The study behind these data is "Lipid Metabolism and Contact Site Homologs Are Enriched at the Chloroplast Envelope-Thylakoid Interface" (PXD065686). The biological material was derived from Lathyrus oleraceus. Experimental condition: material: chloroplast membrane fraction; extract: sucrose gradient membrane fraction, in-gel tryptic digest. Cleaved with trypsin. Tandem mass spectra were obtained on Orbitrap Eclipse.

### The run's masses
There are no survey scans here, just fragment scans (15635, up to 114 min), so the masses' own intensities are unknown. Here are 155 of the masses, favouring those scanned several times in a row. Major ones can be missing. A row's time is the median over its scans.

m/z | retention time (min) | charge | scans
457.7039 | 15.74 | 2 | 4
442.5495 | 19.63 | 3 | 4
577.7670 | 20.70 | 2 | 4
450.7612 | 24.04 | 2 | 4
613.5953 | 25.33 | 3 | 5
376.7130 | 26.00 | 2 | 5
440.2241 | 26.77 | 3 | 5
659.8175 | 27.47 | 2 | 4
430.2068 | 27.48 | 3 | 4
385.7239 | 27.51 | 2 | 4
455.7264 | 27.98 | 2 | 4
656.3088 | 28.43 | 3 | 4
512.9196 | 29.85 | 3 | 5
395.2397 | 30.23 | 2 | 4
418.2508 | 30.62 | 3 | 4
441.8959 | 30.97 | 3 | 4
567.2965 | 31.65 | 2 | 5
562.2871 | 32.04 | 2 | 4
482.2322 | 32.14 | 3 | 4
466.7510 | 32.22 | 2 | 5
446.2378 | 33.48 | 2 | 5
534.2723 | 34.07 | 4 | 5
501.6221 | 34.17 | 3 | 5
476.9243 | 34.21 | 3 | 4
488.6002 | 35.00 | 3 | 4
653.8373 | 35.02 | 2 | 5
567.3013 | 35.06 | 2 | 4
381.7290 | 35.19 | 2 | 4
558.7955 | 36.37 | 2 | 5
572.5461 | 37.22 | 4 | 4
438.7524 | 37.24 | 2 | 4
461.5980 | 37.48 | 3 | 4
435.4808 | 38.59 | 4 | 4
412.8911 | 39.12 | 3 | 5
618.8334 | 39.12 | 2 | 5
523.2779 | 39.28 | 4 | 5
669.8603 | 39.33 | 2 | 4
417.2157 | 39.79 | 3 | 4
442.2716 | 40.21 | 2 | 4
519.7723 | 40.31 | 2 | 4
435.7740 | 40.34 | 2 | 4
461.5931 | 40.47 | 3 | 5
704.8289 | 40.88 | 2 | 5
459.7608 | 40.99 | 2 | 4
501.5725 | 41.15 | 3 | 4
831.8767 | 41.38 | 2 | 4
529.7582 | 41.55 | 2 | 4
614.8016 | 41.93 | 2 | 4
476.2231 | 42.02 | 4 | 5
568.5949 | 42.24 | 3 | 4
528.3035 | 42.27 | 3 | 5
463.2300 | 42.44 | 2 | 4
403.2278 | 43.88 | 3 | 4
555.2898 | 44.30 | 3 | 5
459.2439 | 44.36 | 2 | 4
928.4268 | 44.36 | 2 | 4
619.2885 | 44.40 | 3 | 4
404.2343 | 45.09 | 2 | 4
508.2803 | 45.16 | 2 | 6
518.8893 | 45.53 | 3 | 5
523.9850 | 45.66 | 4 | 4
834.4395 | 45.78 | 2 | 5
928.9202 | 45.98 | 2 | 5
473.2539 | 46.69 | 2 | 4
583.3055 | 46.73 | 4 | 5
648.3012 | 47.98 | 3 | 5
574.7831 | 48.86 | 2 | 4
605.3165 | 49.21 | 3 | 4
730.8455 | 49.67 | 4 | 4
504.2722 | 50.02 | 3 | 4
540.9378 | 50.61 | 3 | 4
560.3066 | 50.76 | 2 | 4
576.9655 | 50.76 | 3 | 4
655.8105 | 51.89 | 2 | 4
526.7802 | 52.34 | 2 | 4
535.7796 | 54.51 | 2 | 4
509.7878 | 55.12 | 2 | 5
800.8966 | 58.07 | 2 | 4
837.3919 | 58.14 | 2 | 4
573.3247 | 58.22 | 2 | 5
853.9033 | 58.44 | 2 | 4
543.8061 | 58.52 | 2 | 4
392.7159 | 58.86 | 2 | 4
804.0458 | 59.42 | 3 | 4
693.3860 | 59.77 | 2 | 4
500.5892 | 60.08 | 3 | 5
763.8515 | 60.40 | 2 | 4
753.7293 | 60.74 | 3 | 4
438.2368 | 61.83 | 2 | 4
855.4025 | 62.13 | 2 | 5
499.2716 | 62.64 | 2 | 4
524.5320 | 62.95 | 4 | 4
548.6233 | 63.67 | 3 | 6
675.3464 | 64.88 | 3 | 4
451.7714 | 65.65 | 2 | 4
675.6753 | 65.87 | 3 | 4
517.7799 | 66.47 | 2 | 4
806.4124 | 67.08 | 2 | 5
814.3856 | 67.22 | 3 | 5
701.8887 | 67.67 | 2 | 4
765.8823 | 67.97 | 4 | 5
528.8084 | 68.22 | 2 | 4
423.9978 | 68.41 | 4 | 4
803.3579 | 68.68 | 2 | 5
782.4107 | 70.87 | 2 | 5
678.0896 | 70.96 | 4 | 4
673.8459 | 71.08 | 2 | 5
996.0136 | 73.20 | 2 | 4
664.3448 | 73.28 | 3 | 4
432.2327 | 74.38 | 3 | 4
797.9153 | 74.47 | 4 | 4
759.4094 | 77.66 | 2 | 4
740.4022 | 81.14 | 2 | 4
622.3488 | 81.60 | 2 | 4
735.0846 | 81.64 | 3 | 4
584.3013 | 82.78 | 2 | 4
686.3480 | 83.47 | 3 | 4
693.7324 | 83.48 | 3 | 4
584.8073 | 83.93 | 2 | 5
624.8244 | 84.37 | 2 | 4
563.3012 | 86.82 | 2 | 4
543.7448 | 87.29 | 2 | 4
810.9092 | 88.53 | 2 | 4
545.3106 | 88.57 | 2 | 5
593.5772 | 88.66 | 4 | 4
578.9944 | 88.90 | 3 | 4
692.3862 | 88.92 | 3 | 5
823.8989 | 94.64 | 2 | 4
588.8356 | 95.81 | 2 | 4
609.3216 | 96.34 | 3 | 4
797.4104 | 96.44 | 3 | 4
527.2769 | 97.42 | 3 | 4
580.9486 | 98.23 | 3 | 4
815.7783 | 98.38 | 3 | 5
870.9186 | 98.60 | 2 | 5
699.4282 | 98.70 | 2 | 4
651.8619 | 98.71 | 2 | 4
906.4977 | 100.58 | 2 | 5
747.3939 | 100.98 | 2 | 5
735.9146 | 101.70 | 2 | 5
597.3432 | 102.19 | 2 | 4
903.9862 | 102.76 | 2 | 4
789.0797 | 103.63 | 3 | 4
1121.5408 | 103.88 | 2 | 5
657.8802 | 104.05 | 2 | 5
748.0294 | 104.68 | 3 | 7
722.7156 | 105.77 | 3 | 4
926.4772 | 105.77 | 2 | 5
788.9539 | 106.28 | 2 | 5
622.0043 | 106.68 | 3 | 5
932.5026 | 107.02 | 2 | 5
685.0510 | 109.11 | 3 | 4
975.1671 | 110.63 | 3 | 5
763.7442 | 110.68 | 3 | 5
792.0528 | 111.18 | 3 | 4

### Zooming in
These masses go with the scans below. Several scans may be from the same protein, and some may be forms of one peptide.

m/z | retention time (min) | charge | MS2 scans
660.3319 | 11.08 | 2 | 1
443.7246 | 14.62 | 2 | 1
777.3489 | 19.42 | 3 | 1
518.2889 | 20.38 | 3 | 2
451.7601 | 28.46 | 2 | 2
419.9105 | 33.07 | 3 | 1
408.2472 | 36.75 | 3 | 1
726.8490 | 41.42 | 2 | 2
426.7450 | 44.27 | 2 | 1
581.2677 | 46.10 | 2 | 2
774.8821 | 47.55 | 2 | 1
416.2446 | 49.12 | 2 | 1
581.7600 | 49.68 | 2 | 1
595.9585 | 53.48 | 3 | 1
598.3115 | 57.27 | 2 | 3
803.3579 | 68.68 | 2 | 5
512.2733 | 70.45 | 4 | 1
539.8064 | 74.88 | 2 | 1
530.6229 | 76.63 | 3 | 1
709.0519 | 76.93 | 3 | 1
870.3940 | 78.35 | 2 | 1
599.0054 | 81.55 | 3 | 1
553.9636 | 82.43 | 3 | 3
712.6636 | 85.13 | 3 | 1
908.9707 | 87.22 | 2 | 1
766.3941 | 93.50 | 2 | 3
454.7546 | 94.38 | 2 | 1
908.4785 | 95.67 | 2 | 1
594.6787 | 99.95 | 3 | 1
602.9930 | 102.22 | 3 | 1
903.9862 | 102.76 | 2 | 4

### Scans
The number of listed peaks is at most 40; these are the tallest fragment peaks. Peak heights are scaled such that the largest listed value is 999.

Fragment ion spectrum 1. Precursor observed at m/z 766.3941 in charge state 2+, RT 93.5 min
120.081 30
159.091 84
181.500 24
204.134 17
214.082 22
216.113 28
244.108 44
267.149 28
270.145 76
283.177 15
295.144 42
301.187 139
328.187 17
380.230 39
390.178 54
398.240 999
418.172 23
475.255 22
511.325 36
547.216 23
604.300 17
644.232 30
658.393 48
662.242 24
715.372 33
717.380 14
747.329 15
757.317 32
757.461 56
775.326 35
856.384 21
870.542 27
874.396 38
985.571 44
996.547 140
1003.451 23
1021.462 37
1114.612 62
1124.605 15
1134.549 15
Putative peptide: SSGWEDLVFIPPGK
Certainty: secure, 99%
Not ruled out: none
From: Protein TIC 22, chloroplastic (TIC22, Q9ZST9)
Matched peaks: immonium F (120.081); immonium W (159.091); y2+ (204.134); b3-H2O+ (214.082); int. GW-CO (216.113); int. GW (244.108); y3-H2O+ (283.177); y3+ (301.187); int. DLV (328.187); y4-H2O+ (380.230); a4+ (390.178); y4+ (398.240); b4+ (418.172); int. DLVF (475.255); y5+ (511.325); b5+ (547.216); b6-H2O+ (644.232); y6+ (658.393); b6+ (662.242); a7+ (747.329); b7-H2O+ (757.317); y7+ (757.461); b7+ (775.326); b8-H2O+ (856.384); y8+ (870.542); b8+ (874.396); y9+ (985.571); b9-H2O+ (1003.451); b9+ (1021.462); y10+ (1114.612); b10+ (1134.549)

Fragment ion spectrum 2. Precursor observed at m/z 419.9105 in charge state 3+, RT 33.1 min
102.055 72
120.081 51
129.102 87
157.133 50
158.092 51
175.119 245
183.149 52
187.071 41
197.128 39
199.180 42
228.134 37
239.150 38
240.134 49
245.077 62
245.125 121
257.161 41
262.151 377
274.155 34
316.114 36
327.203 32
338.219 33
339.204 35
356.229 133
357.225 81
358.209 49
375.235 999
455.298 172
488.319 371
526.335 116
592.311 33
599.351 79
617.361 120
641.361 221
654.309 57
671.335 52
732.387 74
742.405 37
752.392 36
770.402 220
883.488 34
Putative peptide: KQVVADEIISR
Certainty: secure, 99%
Not ruled out: none
From: prolycopene isomerase (KIW84_062501, A0A9D4W8L5)
Matched peaks: immonium E (102.055); b2-H2O++ (120.081); y1-NH3+ (158.092); y1+ (175.119); int. AD (187.071); int. QV (228.134); b2-H2O+ (239.150); b2-NH3+ (240.134); int. DE (245.077); y2-NH3+ (245.125); b2+ (257.161); y2+ (262.151); int. ADE (316.114); int. QVV (327.203); b3-H2O+ (338.219); b3-NH3+ (339.204); b3+ (356.229); y3-H2O+ (357.225); y3-NH3+ (358.209); y3+ (375.235); b4+ (455.298); y4+ (488.319); b5+ (526.335); y5-H2O+ (599.351); y5+ (617.361); b6+ (641.361); y6+ (732.387); a7+ (742.405); b7-H2O+ (752.392); b7+ (770.402); b8+ (883.488)

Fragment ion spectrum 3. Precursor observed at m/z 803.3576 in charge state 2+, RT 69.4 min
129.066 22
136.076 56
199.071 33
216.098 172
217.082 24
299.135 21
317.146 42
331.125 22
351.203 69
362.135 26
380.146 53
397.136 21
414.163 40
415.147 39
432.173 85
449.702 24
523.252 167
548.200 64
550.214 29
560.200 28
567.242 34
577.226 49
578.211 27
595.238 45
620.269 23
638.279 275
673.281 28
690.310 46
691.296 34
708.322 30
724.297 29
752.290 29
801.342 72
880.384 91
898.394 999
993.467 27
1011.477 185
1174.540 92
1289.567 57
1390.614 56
Putative peptide: unknown

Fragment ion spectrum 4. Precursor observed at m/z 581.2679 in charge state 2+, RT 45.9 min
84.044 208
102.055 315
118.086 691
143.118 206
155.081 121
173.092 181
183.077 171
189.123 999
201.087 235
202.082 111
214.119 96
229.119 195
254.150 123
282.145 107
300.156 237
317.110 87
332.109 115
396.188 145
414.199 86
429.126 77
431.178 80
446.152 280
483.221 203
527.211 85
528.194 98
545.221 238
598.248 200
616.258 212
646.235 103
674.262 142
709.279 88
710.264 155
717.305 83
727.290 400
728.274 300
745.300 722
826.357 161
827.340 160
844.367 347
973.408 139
Putative peptide: EAVNSDEVEAV
Certainty: secure, 99%
Not ruled out: none
From: a variant or close relative of glyceraldehyde-3-phosphate dehydrogenase (NADP(+)) (phosphorylating) (KIW84_050286, A0A9D4WKT7)
Matched peaks: immonium E-H2O (84.044); a1+ (102.055); y1+ (118.086); a2+ (173.092); b2-H2O+ (183.077); y2+ (189.123); b2+ (201.087); int. NS (202.082); int. VN (214.119); int. EV (229.119); b3-H2O+ (282.145); b3+ (300.156); int. NSD (317.110); int. SDE (332.109); b4-H2O+ (396.188); b4+ (414.199); int. SDEV (431.178); int. NSDE (446.152); b5-H2O+ (483.221); b6-H2O+ (598.248); b6+ (616.258); a7+ (717.305); b7-H2O+ (727.290); b7-NH3+ (728.274); b7+ (745.300); b8-H2O+ (826.357); b8-NH3+ (827.340); b8+ (844.367); b9+ (973.408)

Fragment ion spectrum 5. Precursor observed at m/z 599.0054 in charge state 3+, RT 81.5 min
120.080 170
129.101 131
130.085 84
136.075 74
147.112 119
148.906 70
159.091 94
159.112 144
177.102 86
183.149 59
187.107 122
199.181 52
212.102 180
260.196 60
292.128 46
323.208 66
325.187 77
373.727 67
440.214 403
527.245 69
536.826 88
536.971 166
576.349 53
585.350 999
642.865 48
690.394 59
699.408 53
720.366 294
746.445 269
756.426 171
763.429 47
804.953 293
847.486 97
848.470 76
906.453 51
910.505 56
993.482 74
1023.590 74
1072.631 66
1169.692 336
Putative peptide: VSPNIDPPKTPLEFLK
Certainty: secure, 99%
Not ruled out: none
From: ATP synthase subunit delta', mitochondrial (Q41000)
Matched peaks: immonium F (120.080); y1-H2O+ (129.101); y1-NH3+ (130.085); y1+ (147.112); a2+ (159.112); b2+ (187.107); int. PN (212.102); y2+ (260.196); int. PPK (323.208); int. PNI (325.187); y6++ (373.727); int. PNID (440.214); y9++ (536.826); y14+++ (536.971); y10-H2O++ (576.349); y10++ (585.350); y11++ (642.865); y12-H2O++ (690.394); y12++ (699.408); y6+ (746.445); y13++ (756.426); y14++ (804.953); y7+ (847.486); y15++ (848.470); y9+ (1072.631); y10+ (1169.692)

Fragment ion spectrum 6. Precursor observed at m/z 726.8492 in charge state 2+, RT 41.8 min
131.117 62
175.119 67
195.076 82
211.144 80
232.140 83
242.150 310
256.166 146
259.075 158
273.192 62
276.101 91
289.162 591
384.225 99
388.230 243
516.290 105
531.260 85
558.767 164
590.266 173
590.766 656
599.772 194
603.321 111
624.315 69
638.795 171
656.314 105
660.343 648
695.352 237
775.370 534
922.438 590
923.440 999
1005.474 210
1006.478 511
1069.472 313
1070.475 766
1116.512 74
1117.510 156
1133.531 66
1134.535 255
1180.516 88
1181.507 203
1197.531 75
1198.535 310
Putative peptide: AAIQM[Oxidation]FDGSQVGGR
Certainty: secure, 99%
Not ruled out: none
From: RRM domain-containing protein (KIW84_036254, A0A9D5B1Y1)
Matched peaks: y1+ (175.119); y2+ (232.140); int. IQ (242.150); b3+ (256.166); int. QM[Oxidation] (276.101); y3+ (289.162); b4+ (384.225); y4+ (388.230); y5+ (516.290); b5+ (531.260); y11-H2O++ (590.266); y6+ (603.321); y7+ (660.343); y8+ (775.370); y9+ (922.438); y10-CH4SO+ (1005.474); y10+ (1069.472); y11-CH4SO+ (1133.531); y11-NH3+ (1180.516); y11+ (1197.531)

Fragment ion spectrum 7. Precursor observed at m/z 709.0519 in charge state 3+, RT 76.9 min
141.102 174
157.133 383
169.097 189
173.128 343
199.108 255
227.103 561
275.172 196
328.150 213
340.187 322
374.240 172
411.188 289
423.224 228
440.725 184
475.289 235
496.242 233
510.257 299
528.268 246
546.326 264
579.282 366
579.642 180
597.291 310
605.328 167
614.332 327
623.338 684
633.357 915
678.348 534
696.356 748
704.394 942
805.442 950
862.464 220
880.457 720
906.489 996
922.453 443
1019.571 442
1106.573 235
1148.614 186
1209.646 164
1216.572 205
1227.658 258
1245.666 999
Putative peptide: no confident match

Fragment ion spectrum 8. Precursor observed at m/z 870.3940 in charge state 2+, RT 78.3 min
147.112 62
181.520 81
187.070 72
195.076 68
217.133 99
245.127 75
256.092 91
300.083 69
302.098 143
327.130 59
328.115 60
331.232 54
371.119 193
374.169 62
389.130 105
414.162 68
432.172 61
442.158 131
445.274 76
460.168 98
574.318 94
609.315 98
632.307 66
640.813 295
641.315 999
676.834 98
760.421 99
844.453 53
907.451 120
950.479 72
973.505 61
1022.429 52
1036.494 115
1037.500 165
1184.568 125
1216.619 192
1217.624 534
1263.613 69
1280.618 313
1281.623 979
Putative peptide: ADDSAPFEM[Oxidation]SVENALK
Certainty: secure, 99%
Not ruled out: none
From: Protein CHAPERONE-LIKE PROTEIN OF POR1, chloroplastic (KIW84_066254, A0A9D4WH93)
Matched peaks: y1+ (147.112); b2+ (187.070); b3+ (302.098); y3+ (331.232); b4-H2O+ (371.119); int. PFE (374.169); b4+ (389.130); a5+ (432.172); b5-H2O+ (442.158); y4+ (445.274); b5+ (460.168); y5+ (574.318); y11-NH3++ (632.307); y11++ (640.813); y7+ (760.421); y8+ (907.451); y9+ (1036.494); y11-CH4SO+ (1216.619); y11+ (1280.618)

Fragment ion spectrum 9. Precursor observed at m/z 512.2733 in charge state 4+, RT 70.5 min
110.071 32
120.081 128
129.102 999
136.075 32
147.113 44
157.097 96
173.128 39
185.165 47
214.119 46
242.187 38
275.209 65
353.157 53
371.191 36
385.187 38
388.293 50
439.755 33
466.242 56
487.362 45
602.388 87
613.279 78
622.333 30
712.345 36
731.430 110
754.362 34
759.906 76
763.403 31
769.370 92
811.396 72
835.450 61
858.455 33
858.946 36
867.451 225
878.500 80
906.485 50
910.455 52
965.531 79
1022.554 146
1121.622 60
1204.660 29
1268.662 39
Putative peptide: GVGVSQHIM[Oxidation]VGSFEDVLKK
Certainty: secure, 99%
Not ruled out: none
From: Protein TIC 22, chloroplastic (TIC22, Q9ZST9)
Matched peaks: immonium H (110.071); immonium F (120.081); a2+ (129.102); y1+ (147.113); b2+ (157.097); b3+ (214.119); int. LK (242.187); y2+ (275.209); int. SQH (353.157); y3+ (388.293); y7++ (439.755); int. SQHI (466.242); y4+ (487.362); y5+ (602.388); y6+ (731.430); y13++ (759.906); y15-CH4SO++ (835.450); y15++ (867.451); y7+ (878.500); y8+ (965.531); y9+ (1022.554); y10+ (1121.622); y11-CH4SO+ (1204.660); y11+ (1268.662)

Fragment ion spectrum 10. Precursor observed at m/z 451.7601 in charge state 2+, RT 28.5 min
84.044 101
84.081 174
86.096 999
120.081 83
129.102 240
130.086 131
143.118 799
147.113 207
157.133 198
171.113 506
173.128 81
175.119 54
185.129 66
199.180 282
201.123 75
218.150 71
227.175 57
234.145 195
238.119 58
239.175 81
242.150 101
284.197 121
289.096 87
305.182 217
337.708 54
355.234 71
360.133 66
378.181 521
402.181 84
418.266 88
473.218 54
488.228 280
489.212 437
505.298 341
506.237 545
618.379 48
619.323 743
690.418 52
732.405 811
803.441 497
Putative peptide: VALIQC[Carbamidomethyl]AK
Certainty: secure, 99%
Not ruled out: none
From: NmrA-like domain-containing protein (KIW84_050015, A0A9D4WIR4)
Matched peaks: immonium Q-NH3 (84.044); immonium K-NH3 (84.081); immonium L/I (86.096); y1-H2O+ (129.102); y1-NH3+ (130.086); a2+ (143.118); y1+ (147.113); int. AL-CO (157.133); b2+ (171.113); int. AL (185.129); int. LI-CO (199.180); y2-NH3+ (201.123); y2+ (218.150); int. LI (227.175); int. IQ (242.150); b3+ (284.197); int. QC[Carbamidomethyl] (289.096); int. LIQ (355.234); int. QC[Carbamidomethyl]A (360.133); y3+ (378.181); int. IQC[Carbamidomethyl] (402.181); int. IQC[Carbamidomethyl]A (473.218); y4-H2O+ (488.228); y4-NH3+ (489.212); y4+ (506.237); y5+ (619.323); y6+ (732.405); y7+ (803.441)

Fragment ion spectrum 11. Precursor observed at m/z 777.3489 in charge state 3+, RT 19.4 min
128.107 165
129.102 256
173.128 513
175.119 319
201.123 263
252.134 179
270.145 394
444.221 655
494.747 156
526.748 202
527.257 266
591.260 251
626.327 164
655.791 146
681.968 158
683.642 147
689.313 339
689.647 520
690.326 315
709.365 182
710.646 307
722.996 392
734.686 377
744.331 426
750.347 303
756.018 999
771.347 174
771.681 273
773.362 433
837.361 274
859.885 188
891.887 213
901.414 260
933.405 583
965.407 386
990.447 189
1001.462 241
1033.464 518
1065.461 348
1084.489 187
Putative peptide: VTSIM[Oxidation]NDKDEESKMVM[Dioxidation]PGDR
Certainty: outside chance, 20%
Not ruled out: VTSIM[Oxidation]NDKDEESKM[Dioxidation]VMPGDR - outside chance, 15%; another sequence or form - favoured, 65%
Localization is not certain.
From: Elongation factor Tu, chloroplastic (tufA, O24310), if the peptide is right
Matched peaks (first sequence): a2+ (173.128); y1+ (175.119); b2+ (201.123); b3-H2O+ (270.145); y4+ (444.221); y9++ (526.748); y11++ (655.791); y18+++ (710.646); y19+++ (744.331); precursor-CH4SO+++ (756.018); precursor-H2O+++ (771.347); precursor-NH3+++ (771.681); y7+ (837.361); y15++ (891.887); y16-CH4SO++ (933.405); y16++ (965.407); y18-CH4SO++ (1033.464); y18++ (1065.461)

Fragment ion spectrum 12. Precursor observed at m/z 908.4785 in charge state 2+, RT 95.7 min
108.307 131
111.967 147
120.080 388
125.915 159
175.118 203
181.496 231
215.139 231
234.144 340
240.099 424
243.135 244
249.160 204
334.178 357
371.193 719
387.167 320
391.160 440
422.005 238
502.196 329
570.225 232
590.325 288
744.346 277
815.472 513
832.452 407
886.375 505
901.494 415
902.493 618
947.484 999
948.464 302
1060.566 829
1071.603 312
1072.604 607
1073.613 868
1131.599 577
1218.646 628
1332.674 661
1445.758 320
Putative peptide: IEQLNSAIDEISSQLR
Certainty: secure, 99%
Not ruled out: none
From: glyceraldehyde-3-phosphate dehydrogenase (NADP(+)) (phosphorylating) (KIW84_050286, A0A9D4WKT7)
Matched peaks: y1+ (175.118); a2+ (215.139); b2+ (243.135); b3+ (371.193); y5+ (590.325); y7+ (832.452); y8+ (947.484); y9+ (1060.566); y10+ (1131.599); y12+ (1332.674); y13+ (1445.758)

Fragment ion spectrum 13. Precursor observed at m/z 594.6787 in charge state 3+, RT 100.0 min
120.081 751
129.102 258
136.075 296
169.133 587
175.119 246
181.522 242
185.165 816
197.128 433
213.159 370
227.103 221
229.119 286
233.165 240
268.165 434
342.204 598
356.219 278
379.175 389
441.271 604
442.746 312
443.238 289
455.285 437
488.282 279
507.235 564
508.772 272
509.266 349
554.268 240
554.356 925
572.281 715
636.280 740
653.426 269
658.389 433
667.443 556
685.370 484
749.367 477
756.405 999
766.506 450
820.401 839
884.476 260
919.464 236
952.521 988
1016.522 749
Putative peptide: IVVELIVPVAIEQGM[Oxidation]R
Certainty: secure, 99%
Not ruled out: none
From: Elongation factor Tu, chloroplastic (tufA, O24310)
Matched peaks: int. VP-CO (169.133); y1+ (175.119); a2+ (185.165); int. VP (197.128); b2+ (213.159); int. VE (229.119); int. PVA (268.165); int. VEL (342.204); int. ELI (356.219); y3+ (379.175); b4+ (441.271); y4-CH4SO+ (443.238); int. VELI (455.285); y4+ (507.235); y9++ (508.772); b5+ (554.356); y5-CH4SO+ (572.281); y5+ (636.280); b6+ (667.443); y6+ (749.367); y7-CH4SO+ (756.405); b7+ (766.506); y7+ (820.401); y8+ (919.464); y9-CH4SO+ (952.521); y9+ (1016.522)

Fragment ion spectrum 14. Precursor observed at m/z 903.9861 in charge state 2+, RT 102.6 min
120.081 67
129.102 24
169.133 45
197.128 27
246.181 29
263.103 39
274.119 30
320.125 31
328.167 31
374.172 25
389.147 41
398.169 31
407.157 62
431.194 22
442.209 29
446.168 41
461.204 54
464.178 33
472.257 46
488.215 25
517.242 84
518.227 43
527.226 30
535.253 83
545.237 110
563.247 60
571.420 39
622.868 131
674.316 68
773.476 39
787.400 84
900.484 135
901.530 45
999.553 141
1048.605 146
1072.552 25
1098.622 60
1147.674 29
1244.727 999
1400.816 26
Putative peptide: GSFDGVPVFQSDLLVVK
Certainty: secure, 99%
Not ruled out: none
From: Protein TIC 22, chloroplastic (TIC22, Q9ZST9)
Matched peaks: immonium F (120.081); y1-H2O+ (129.102); int. VP-CO (169.133); int. VP (197.128); y2+ (246.181); int. FD (263.103); b3-H2O+ (274.119); int. FDG (320.125); b4-H2O+ (389.147); b4+ (407.157); b5-H2O+ (446.168); b5+ (464.178); int. PVFQ (472.257); a6+ (535.253); b6-H2O+ (545.237); b6+ (563.247); y5+ (571.420); y11++ (622.868); int. PVFQSD (674.316); y7+ (773.476); y8+ (901.530); y9+ (1048.605); y10+ (1147.674); y11+ (1244.727); y13+ (1400.816)

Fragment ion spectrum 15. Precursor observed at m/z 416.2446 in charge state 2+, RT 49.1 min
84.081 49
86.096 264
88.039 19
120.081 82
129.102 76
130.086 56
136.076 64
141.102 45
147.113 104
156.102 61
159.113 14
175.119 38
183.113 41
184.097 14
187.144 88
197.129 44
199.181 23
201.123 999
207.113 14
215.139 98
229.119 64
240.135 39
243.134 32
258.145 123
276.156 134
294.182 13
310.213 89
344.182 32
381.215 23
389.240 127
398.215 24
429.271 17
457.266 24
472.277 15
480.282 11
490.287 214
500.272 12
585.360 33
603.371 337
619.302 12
Putative peptide: DIITLEK
Certainty: secure, 99%
Not ruled out: none
From: NmrA-like domain-containing protein (KIW84_050015, A0A9D4WIR4)
Matched peaks: immonium K-NH3 (84.081); immonium L/I (86.096); a1+ (88.039); y1-H2O+ (129.102); y1-NH3+ (130.086); y1+ (147.113); int. IT-CO (187.144); int. IT-H2O (197.129); a2+ (201.123); int. IT (215.139); b2+ (229.119); int. LE (243.134); y2-H2O+ (258.145); y2+ (276.156); int. TLE (344.182); y3+ (389.240); int. ITLE (457.266); y4-H2O+ (472.277); y4+ (490.287); y5-H2O+ (585.360); y5+ (603.371)

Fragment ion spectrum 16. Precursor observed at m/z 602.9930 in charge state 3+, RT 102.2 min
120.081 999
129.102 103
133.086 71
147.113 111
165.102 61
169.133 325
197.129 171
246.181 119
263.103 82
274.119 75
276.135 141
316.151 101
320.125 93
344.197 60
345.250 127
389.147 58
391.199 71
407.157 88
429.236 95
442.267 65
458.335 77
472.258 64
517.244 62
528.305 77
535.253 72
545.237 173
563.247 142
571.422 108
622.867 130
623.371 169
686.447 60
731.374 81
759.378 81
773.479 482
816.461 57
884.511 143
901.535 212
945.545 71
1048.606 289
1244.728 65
Same neutral mass as scan 14, at another charge and at about the same time. The peaks in common include scan 14's b6+, y2+, y5+, y7+, y8+, y9+, y11+ and y11++.
Putative peptide: GSFDGVPVFQSDLLVVK
Certainty: secure, 99%
Not ruled out: none
From: Protein TIC 22, chloroplastic (TIC22, Q9ZST9)
Matched peaks: immonium F (120.081); y1-H2O+ (129.102); y1+ (147.113); int. VP-CO (169.133); int. VP (197.129); y2+ (246.181); int. FD (263.103); b3-H2O+ (274.119); int. FQ (276.135); int. SDL (316.151); int. FDG (320.125); int. PVF (344.197); y3+ (345.250); b4-H2O+ (389.147); b4+ (407.157); int. SDLL (429.236); y8-H2O++ (442.267); y4+ (458.335); int. PVFQ (472.258); a6+ (535.253); b6-H2O+ (545.237); b6+ (563.247); y5+ (571.422); y11++ (622.867); y11++ isotope (623.371); y6+ (686.447); y7+ (773.479); y8-NH3+ (884.511); y8+ (901.535); y9+ (1048.606); y11+ (1244.728)

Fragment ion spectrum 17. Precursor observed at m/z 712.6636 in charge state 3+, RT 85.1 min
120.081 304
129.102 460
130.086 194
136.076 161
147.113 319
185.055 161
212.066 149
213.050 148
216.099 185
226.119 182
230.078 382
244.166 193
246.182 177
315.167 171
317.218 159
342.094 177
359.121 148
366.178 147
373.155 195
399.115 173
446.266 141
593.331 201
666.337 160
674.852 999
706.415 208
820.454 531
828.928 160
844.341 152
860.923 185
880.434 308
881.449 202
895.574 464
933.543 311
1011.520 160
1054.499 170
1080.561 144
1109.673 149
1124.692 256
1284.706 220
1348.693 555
Putative peptide: DNEGPAGM[Oxidation]PGNM[Oxidation]LNLFEAVK
Certainty: secure, 99%
Not ruled out: none
From: Nucleoid-associated protein (KIW84_040272, A0A9D4X9R7)
Matched peaks: immonium F (120.081); y1-H2O+ (129.102); y1-NH3+ (130.086); y1+ (147.113); b2-H2O+ (212.066); b2-NH3+ (213.050); int. GPA (226.119); b2+ (230.078); y2+ (246.182); y3+ (317.218); b3-NH3+ (342.094); b3+ (359.121); int. PAGM[Oxidation] (373.155); b4-NH3+ (399.115); y4+ (446.266); y5+ (593.331); y12-NH3++ (666.337); y12++ (674.852); y6+ (706.415); y7+ (820.454); y16-CH4SO++ (828.928); y16++ (860.923); y17-H2O++ (880.434); y8+ (933.543); y12+ (1348.693)

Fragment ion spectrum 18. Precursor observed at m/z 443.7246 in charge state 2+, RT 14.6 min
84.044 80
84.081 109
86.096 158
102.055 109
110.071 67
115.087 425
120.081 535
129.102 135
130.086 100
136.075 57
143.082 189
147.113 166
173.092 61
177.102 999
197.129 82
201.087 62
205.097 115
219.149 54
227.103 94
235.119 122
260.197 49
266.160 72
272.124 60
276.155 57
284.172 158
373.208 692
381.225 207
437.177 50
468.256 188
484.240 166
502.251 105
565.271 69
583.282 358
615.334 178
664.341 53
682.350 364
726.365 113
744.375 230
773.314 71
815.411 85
Putative peptide: GFVDSPHK
Certainty: secure, 99%
Not ruled out: none
From: RRM domain-containing protein (KIW84_036254, A0A9D5B1Y1)
Matched peaks: immonium K-NH3 (84.081); immonium H (110.071); immonium F (120.081); y1-H2O+ (129.102); y1-NH3+ (130.086); y1+ (147.113); a2+ (177.102); b2+ (205.097); int. PH (235.119); y2-H2O+ (266.160); y2+ (284.172); y3+ (381.225); int. DSPH (437.177); y4+ (468.256); y5-H2O+ (565.271); y5+ (583.282); y6-H2O+ (664.341); y6+ (682.350)

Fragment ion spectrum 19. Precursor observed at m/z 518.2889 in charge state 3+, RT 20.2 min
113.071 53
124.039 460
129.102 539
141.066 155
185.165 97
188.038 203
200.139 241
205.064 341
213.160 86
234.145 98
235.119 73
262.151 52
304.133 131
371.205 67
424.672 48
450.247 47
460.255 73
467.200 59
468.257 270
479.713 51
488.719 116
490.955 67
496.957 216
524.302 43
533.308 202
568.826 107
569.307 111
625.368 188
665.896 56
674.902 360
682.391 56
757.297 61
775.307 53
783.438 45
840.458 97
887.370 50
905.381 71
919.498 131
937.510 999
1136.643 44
Putative peptide: GM[Oxidation]VLAKPGTITPHSK
Certainty: secure, 99%
Not ruled out: none
From: Elongation factor Tu, chloroplastic (tufA, O24310)
Matched peaks: y1-H2O+ (129.102); b2-CH4SO+ (141.066); int. VL-CO (185.165); int. AK (200.139); b2+ (205.064); int. VL (213.160); y2+ (234.145); int. PH (235.119); b3+ (304.133); y3+ (371.205); y4-H2O+ (450.247); y9-H2O++ (460.255); y4+ (468.257); precursor-CH4SO+++ (496.957); y10-H2O++ (524.302); y10++ (533.308); y11++ (568.826); y5+ (569.307); y12++ (625.368); y13-H2O++ (665.896); y13++ (674.902); y6+ (682.391); y7+ (783.438); y8+ (840.458); y9-H2O+ (919.498); y9+ (937.510); y11+ (1136.643)

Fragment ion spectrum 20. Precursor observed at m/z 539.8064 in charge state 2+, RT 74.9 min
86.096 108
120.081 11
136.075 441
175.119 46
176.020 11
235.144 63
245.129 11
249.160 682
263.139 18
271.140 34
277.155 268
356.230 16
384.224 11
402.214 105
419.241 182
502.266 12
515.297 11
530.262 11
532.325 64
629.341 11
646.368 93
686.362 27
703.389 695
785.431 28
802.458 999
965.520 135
Putative peptide: LYVGNLPFR
Certainty: secure, 99%
Not ruled out: none
From: RRM domain-containing protein (KIW84_036254, A0A9D5B1Y1)
Matched peaks: immonium L/I (86.096); immonium F (120.081); immonium Y (136.075); y1+ (175.119); int. YV-CO (235.144); int. PF (245.129); a2+ (249.160); int. YV (263.139); int. VGN (271.140); b2+ (277.155); int. VGNL (384.224); y3-NH3+ (402.214); y3+ (419.241); y4-NH3+ (515.297); b5-NH3+ (530.262); y4+ (532.325); y5-NH3+ (629.341); y5+ (646.368); y6-NH3+ (686.362); y6+ (703.389); y7-NH3+ (785.431); y7+ (802.458); y8+ (965.520)

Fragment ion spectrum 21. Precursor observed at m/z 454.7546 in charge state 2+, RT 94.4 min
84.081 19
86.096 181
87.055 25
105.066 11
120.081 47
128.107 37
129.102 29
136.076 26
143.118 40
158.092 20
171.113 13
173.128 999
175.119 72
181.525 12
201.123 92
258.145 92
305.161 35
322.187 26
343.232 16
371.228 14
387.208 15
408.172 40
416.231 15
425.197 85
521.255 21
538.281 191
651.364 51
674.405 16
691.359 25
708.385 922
Putative peptide: SIGLLCFR
Certainty: secure, 99%
Not ruled out: none
From: Protein TIC 22, chloroplastic (TIC22, Q9ZST9)
Matched peaks: immonium L/I (86.096); immonium F (120.081); int. IG-CO (143.118); y1-NH3+ (158.092); int. IG (171.113); a2+ (173.128); y1+ (175.119); b2+ (201.123); b3+ (258.145); y2-NH3+ (305.161); y2+ (322.187); a4+ (343.232); b4+ (371.228); int. GLLC (387.208); y3-NH3+ (408.172); y3+ (425.197); y4-NH3+ (521.255); y4+ (538.281); y5+ (651.364); y6-NH3+ (691.359); y6+ (708.385)

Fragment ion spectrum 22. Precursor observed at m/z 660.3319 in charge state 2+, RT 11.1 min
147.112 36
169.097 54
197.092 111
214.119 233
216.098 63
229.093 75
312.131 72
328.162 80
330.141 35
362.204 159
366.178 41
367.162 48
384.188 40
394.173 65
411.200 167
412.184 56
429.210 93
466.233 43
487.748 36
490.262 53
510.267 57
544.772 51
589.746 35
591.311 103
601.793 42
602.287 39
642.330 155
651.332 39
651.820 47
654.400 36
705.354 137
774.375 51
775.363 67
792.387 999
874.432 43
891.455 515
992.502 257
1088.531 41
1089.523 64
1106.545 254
Putative peptide: VNNTVSNTQSQK
Certainty: secure, 99%
Not ruled out: none
From: AIG1-type G domain-containing protein (KIW84_014572, A0A9D5GZA4)
Matched peaks: y1+ (147.112); b2-NH3+ (197.092); b2+ (214.119); int. NT (216.098); int. NN (229.093); int. NNT-H2O (312.131); b3+ (328.162); int. NNT (330.141); y3+ (362.204); b4-H2O+ (411.200); b4-NH3+ (412.184); b4+ (429.210); y9-H2O++ (487.748); y4+ (490.262); b5-H2O+ (510.267); y10-H2O++ (544.772); y5+ (591.311); y11-H2O++ (601.793); y11-NH3++ (602.287); precursor-H2O++ (651.332); precursor-NH3++ (651.820); y6+ (705.354); y7-H2O+ (774.375); y7-NH3+ (775.363); y7+ (792.387); y8-NH3+ (874.432); y8+ (891.455); y9+ (992.502); y10-H2O+ (1088.531); y10-NH3+ (1089.523); y10+ (1106.545)

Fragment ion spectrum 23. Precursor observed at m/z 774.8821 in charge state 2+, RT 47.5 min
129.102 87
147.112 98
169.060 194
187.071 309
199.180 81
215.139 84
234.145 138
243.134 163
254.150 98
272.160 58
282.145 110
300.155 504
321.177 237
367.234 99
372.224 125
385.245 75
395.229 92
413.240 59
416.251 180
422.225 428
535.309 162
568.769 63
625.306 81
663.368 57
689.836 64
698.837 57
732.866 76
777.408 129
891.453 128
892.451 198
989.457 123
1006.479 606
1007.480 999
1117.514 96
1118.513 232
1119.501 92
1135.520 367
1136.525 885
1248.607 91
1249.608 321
Putative peptide: EGLLETFYGVYEK at M+1
Certainty: favoured, 80%
Not ruled out: another sequence or form - outside chance, 20%
From: Protein ACTIVITY OF BC1 COMPLEX KINASE 8 (KIW84_052102, A0A9D4WR81), if the peptide is right
Matched peaks: y1-H2O+ (129.102); y1+ (147.112); b2-H2O+ (169.060); b2+ (187.071); a3+ (272.160); b3-H2O+ (282.145); b3+ (300.155); a4+ (385.245); b4-H2O+ (395.229); b4+ (413.240); y8-NH3+ (989.457); y8+ (1006.479); y8+ isotope (1007.480); y9-H2O+ (1117.514); y9-NH3+ (1118.513); y9+ (1135.520); y9+ isotope (1136.525); y10+ (1248.607); y10+ isotope (1249.608)

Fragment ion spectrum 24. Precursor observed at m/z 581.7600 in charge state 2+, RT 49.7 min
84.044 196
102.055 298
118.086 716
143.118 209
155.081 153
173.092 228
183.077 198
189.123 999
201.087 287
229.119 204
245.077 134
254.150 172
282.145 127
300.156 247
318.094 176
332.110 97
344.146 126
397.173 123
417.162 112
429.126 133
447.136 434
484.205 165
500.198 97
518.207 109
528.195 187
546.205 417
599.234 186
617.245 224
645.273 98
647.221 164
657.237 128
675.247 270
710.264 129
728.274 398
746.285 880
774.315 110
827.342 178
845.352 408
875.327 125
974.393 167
Compared with scan 4, this peptide measures about 0.98 Da heavier. The peaks in common include that scan's b2+, b3+, y1+ and y2+. Shifted by that mass: scan 4's b6+ to 617.245, b7+ to 746.285, b8+ to 845.352, b9+ to 974.393.
Putative peptide: EAVN[Deamidated]SDEVEAV
Certainty: secure, 98%
Not ruled out: none
From: a variant or close relative of glyceraldehyde-3-phosphate dehydrogenase (NADP(+)) (phosphorylating) (KIW84_050286, A0A9D4WKT7)
Matched peaks: immonium E-H2O (84.044); a1+ (102.055); y1+ (118.086); a2+ (173.092); b2-H2O+ (183.077); y2+ (189.123); b2+ (201.087); int. EV (229.119); int. DE (245.077); b3-H2O+ (282.145); b3+ (300.156); int. N[Deamidated]SD (318.094); int. SDE (332.110); int. DEV (344.146); b4-H2O+ (397.173); int. VN[Deamidated]SD (417.162); int. N[Deamidated]SDE (447.136); b5-H2O+ (484.205); b6-H2O+ (599.234); b6+ (617.245); b7-H2O+ (728.274); b7+ (746.285); b8-H2O+ (827.342); b8+ (845.352); b9+ (974.393)

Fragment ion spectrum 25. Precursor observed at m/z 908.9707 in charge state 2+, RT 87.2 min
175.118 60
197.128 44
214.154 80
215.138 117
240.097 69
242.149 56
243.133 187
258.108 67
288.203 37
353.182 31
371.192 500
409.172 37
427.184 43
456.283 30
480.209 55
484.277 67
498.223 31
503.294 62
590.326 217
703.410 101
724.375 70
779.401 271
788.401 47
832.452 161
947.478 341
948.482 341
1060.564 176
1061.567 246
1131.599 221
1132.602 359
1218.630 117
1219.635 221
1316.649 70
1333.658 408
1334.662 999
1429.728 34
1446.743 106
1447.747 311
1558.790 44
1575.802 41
Compared with scan 12, the neutral mass is about 0.98 Da heavier. Recurring here: that scan's b2+, b3+, y1+, y5+, y7+, y8+, y9+ and y10+. Shifted by that mass: that scan's y12+ to 1333.658, y13+ to 1446.743.
Putative peptide: IEQLN[Deamidated]SAIDEISSQLR
Certainty: probable, 95%
Not ruled out: none
From: glyceraldehyde-3-phosphate dehydrogenase (NADP(+)) (phosphorylating) (KIW84_050286, A0A9D4WKT7)
Matched peaks: y1+ (175.118); int. QL-CO (214.154); a2+ (215.138); int. EQ-H2O (240.097); int. QL (242.149); b2+ (243.133); int. EQ (258.108); y2+ (288.203); b3-H2O+ (353.182); b3+ (371.192); a4+ (456.283); b4+ (484.277); y4+ (503.294); y5+ (590.326); y6+ (703.410); y7+ (832.452); y8+ (947.478); y8+ isotope (948.482); y9+ (1060.564); y10+ (1131.599); y11+ (1218.630); y12+ (1333.658); y13-NH3+ (1429.728); y13+ (1446.743)

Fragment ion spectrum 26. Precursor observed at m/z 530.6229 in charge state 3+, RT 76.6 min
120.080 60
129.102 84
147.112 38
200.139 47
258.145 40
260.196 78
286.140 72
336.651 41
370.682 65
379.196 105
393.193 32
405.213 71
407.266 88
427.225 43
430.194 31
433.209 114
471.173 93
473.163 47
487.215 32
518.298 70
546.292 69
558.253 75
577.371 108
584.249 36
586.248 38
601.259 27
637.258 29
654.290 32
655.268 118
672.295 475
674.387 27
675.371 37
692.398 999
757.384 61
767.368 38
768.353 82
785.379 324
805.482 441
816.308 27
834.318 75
Putative peptide: no reliable match

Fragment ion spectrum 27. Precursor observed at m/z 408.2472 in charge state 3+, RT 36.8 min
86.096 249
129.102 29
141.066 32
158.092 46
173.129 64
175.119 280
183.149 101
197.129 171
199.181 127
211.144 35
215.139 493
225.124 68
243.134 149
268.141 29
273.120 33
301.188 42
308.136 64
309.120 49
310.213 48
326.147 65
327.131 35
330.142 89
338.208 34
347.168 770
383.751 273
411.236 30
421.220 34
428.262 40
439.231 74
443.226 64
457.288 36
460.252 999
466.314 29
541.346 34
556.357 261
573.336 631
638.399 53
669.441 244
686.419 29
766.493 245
Putative peptide: QGASIPLVRPGK
Certainty: probable, 90%
Not ruled out: none
From: Preprotein translocase subunit SECY, chloroplastic (SECY, Q9XQU4)
Matched peaks: immonium L/I (86.096); y1-H2O+ (129.102); a2+ (158.092); y3+ (301.188); int. PLV (310.213); b4-H2O+ (326.147); b4-NH3+ (327.131); y7++ (383.751); b5-H2O+ (439.231); y4+ (457.288); int. PLVR (466.314); y5+ (556.357); y6+ (669.441); y7+ (766.493)

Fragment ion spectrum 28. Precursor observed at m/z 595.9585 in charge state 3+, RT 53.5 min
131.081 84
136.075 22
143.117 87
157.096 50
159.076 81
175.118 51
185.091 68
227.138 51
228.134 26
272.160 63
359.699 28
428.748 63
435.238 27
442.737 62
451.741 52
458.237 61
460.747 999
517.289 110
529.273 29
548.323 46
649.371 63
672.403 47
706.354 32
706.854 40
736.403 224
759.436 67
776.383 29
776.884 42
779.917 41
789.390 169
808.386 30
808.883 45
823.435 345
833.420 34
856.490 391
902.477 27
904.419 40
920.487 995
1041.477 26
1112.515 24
Putative peptide: GLGM[Oxidation]SVIAHDPYAPADR
Certainty: probable, 90%
Not ruled out: none
From: D-3-phosphoglycerate dehydrogenase (KIW84_065891, A0A9D4WGM7)
Matched peaks: immonium Y (136.075); a2+ (143.117); y1+ (175.118); b3+ (228.134); y4+ (458.237); y5+ (529.273); y13++ (706.354); y13++ isotope (706.854); y15-CH4SO++ (776.383); y15-CH4SO++ isotope (776.884); y7+ (789.390); y15++ (808.386); y15++ isotope (808.883); y8+ (904.419); y9+ (1041.477); y10+ (1112.515)
Apparently also in the isolation window: SALPSSTIM[Oxidation]IR (2+), giving b2+ (159.076); b3+ (272.160); y3+ (435.238); y4+ (548.323); y5+ (649.371); y6+ (736.403); y7+ (823.435); y8+ (920.487)

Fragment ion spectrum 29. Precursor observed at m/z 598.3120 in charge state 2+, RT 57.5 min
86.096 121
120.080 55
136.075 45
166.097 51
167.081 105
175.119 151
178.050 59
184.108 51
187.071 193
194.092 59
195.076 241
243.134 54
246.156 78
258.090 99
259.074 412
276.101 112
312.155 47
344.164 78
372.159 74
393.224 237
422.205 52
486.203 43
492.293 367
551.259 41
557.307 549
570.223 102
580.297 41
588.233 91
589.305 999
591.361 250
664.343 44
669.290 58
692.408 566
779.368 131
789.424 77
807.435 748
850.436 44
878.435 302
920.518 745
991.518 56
Putative peptide: QM[Oxidation]IDTVVFAR
Certainty: secure, 99%
Not ruled out: none
From: Variant 2 (KIW84_060030, A0A9D5A259)
Matched peaks: immonium L/I (86.096); immonium F (120.080); y1+ (175.119); y2+ (246.156); b2-H2O+ (258.090); b2-NH3+ (259.074); b2+ (276.101); b3-NH3+ (372.159); y3+ (393.224); b4-H2O+ (486.203); y4+ (492.293); b5-NH3+ (588.233); precursor-H2O++ (589.305); y5+ (591.361); y6+ (692.408); y7-H2O+ (789.424); y7+ (807.435); y8+ (920.518)

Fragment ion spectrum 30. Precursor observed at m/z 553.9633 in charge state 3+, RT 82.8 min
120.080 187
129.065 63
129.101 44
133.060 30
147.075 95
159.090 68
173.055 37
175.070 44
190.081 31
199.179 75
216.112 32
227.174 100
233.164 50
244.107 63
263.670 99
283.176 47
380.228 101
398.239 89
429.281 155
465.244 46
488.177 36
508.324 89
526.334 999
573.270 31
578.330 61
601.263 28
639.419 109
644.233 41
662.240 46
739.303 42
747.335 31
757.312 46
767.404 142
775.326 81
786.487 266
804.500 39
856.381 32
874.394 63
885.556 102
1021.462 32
Compared with scan 1, this peptide measures about 128.09 Da heavier. The peaks in common include scan 1's b6+, b7+, b8+ and b9+. Moved by the same mass: scan 1's y3+ to 429.281 (y4+ here), y4+ to 526.334 (y5+ here), y5+ to 639.419 (y6+ here), y6+ to 786.487 (y7+ here), y7+ to 885.556 (y8+ here).
Putative peptide: SSGWEDLVFIPPGKK
Certainty: secure, 99%
Not ruled out: none
From: Protein TIC 22, chloroplastic (TIC22, Q9ZST9)
Matched peaks: immonium F (120.080); y1-H2O+ (129.101); a2+ (147.075); immonium W (159.090); b2+ (175.070); int. GW-CO (216.112); int. GW (244.107); y5++ (263.670); int. PGK (283.176); int. PPGK (380.228); y4+ (429.281); int. GWED (488.177); y5+ (526.334); y6+ (639.419); b6-H2O+ (644.233); b6+ (662.240); a7+ (747.335); b7-H2O+ (757.312); b7+ (775.326); y7+ (786.487); b8-H2O+ (856.381); b8+ (874.394); y8+ (885.556); b9+ (1021.462)

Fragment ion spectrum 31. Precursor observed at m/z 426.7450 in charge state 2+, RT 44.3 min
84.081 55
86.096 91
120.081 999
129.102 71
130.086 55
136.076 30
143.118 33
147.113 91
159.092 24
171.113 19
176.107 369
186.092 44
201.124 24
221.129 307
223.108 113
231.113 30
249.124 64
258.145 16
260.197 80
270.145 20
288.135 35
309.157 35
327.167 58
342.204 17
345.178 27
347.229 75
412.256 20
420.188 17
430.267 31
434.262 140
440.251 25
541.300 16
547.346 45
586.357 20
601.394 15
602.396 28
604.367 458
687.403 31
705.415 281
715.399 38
Putative peptide: FTGLSSLK
Certainty: secure, 99%
Not ruled out: none
From: Preprotein translocase subunit SECY, chloroplastic (SECY, Q9XQU4)
Matched peaks: immonium K-NH3 (84.081); immonium L/I (86.096); immonium F (120.081); y1-H2O+ (129.102); y1-NH3+ (130.086); int. GL-CO (143.118); y1+ (147.113); int. GL (171.113); int. LS (201.124); a2+ (221.129); b2-H2O+ (231.113); b2+ (249.124); int. GLS (258.145); y2+ (260.197); b3-H2O+ (288.135); int. GLSS (345.178); y3+ (347.229); y4+ (434.262); y5+ (547.346); y6-H2O+ (586.357); y6+ (604.367); y7-H2O+ (687.403); y7+ (705.415)

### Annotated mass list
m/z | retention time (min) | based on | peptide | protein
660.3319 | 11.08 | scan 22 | VNNTVSNTQSQK | AIG1-type G domain-containing protein (A0A9D5GZA4)
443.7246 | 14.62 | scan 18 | GFVDSPHK | RRM domain-containing protein (A0A9D5B1Y1)
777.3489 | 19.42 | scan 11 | VTSIM[Oxidation]NDKDEESKMVM[Dioxidation]PGDR (only a guess) | tufA, if the peptide is right
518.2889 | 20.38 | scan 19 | GM[Oxidation]VLAKPGTITPHSK | tufA
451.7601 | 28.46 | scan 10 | VALIQC[Carbamidomethyl]AK | NmrA-like domain-containing protein (A0A9D4WIR4)
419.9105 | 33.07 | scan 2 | KQVVADEIISR | prolycopene isomerase (A0A9D4W8L5)
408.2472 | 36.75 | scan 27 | QGASIPLVRPGK | SECY
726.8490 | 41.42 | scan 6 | AAIQM[Oxidation]FDGSQVGGR | RRM domain-containing protein (A0A9D5B1Y1)
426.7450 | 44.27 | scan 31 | FTGLSSLK | SECY
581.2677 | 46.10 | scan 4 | EAVNSDEVEAV | a variant or close relative of glyceraldehyde-3-phosphate dehydrogenase (NADP(+)) (phosphorylating) (A0A9D4WKT7)
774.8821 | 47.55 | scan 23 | EGLLETFYGVYEK at M+1 (uncertain) | Protein ACTIVITY OF BC1 COMPLEX KINASE 8 (A0A9D4WR81), if the peptide is right
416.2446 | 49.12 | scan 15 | DIITLEK | NmrA-like domain-containing protein (A0A9D4WIR4)
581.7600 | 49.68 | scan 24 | EAVN[Deamidated]SDEVEAV | a variant or close relative of glyceraldehyde-3-phosphate dehydrogenase (NADP(+)) (phosphorylating) (A0A9D4WKT7)
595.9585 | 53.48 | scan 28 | GLGM[Oxidation]SVIAHDPYAPADR | D-3-phosphoglycerate dehydrogenase (A0A9D4WGM7)
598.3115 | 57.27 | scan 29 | QM[Oxidation]IDTVVFAR | Variant 2 (A0A9D5A259)
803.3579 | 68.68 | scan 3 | not assigned | -
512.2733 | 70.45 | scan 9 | GVGVSQHIM[Oxidation]VGSFEDVLKK | TIC22
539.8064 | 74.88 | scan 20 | LYVGNLPFR | RRM domain-containing protein (A0A9D5B1Y1)
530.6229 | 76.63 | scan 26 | not assigned | -
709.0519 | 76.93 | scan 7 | not assigned | -
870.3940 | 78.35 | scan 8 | ADDSAPFEM[Oxidation]SVENALK | Protein CHAPERONE-LIKE PROTEIN OF POR1, chloroplastic (A0A9D4WH93)
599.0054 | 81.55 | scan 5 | VSPNIDPPKTPLEFLK | ATP synthase subunit delta', mitochondrial (Q41000)
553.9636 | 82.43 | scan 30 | SSGWEDLVFIPPGKK | TIC22
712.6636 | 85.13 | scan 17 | DNEGPAGM[Oxidation]PGNM[Oxidation]LNLFEAVK | Nucleoid-associated protein (A0A9D4X9R7)
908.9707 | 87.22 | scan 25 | IEQLN[Deamidated]SAIDEISSQLR | glyceraldehyde-3-phosphate dehydrogenase (NADP(+)) (phosphorylating) (A0A9D4WKT7)
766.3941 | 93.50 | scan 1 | SSGWEDLVFIPPGK | TIC22
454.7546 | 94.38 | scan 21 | SIGLLCFR | TIC22
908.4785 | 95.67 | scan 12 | IEQLNSAIDEISSQLR | glyceraldehyde-3-phosphate dehydrogenase (NADP(+)) (phosphorylating) (A0A9D4WKT7)
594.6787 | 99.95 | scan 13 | IVVELIVPVAIEQGM[Oxidation]R | tufA
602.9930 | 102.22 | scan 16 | GSFDGVPVFQSDLLVVK | TIC22
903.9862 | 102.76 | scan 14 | GSFDGVPVFQSDLLVVK | TIC22

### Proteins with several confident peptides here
- Scans 1, 9, 14, 16, 21 and 30: 5 peptides of Protein TIC 22, chloroplastic (TIC22, Q9ZST9). These scans cover residues 88-95, 158-174, 203-221 and 228-242 of its 252 residues.
- Scans 4, 12, 24 and 25: 2 peptides of glyceraldehyde-3-phosphate dehydrogenase (NADP(+)) (phosphorylating) (KIW84_050286, A0A9D4WKT7) or of its close relatives.
- Scans 6, 18 and 20: 3 peptides of RRM domain-containing protein (KIW84_036254, A0A9D5B1Y1). These scans cover residues 114-122, 168-181 and 209-216 of its 360 residues.
- Scans 10 and 15: 2 peptides of NmrA-like domain-containing protein (KIW84_050015, A0A9D4WIR4). These scans cover residues 163-170 and 356-362 of its 389 residues.
- Scans 13 and 19: 2 peptides of Elongation factor Tu, chloroplastic (tufA, O24310). These scans cover residues 379-393 and 453-468 of its 488 residues. Scan 11 may belong here too.
- Scans 27 and 31: 2 peptides of Preprotein translocase subunit SECY, chloroplastic (SECY, Q9XQU4). These scans cover residues 382-389 and 434-445 of its 527 residues.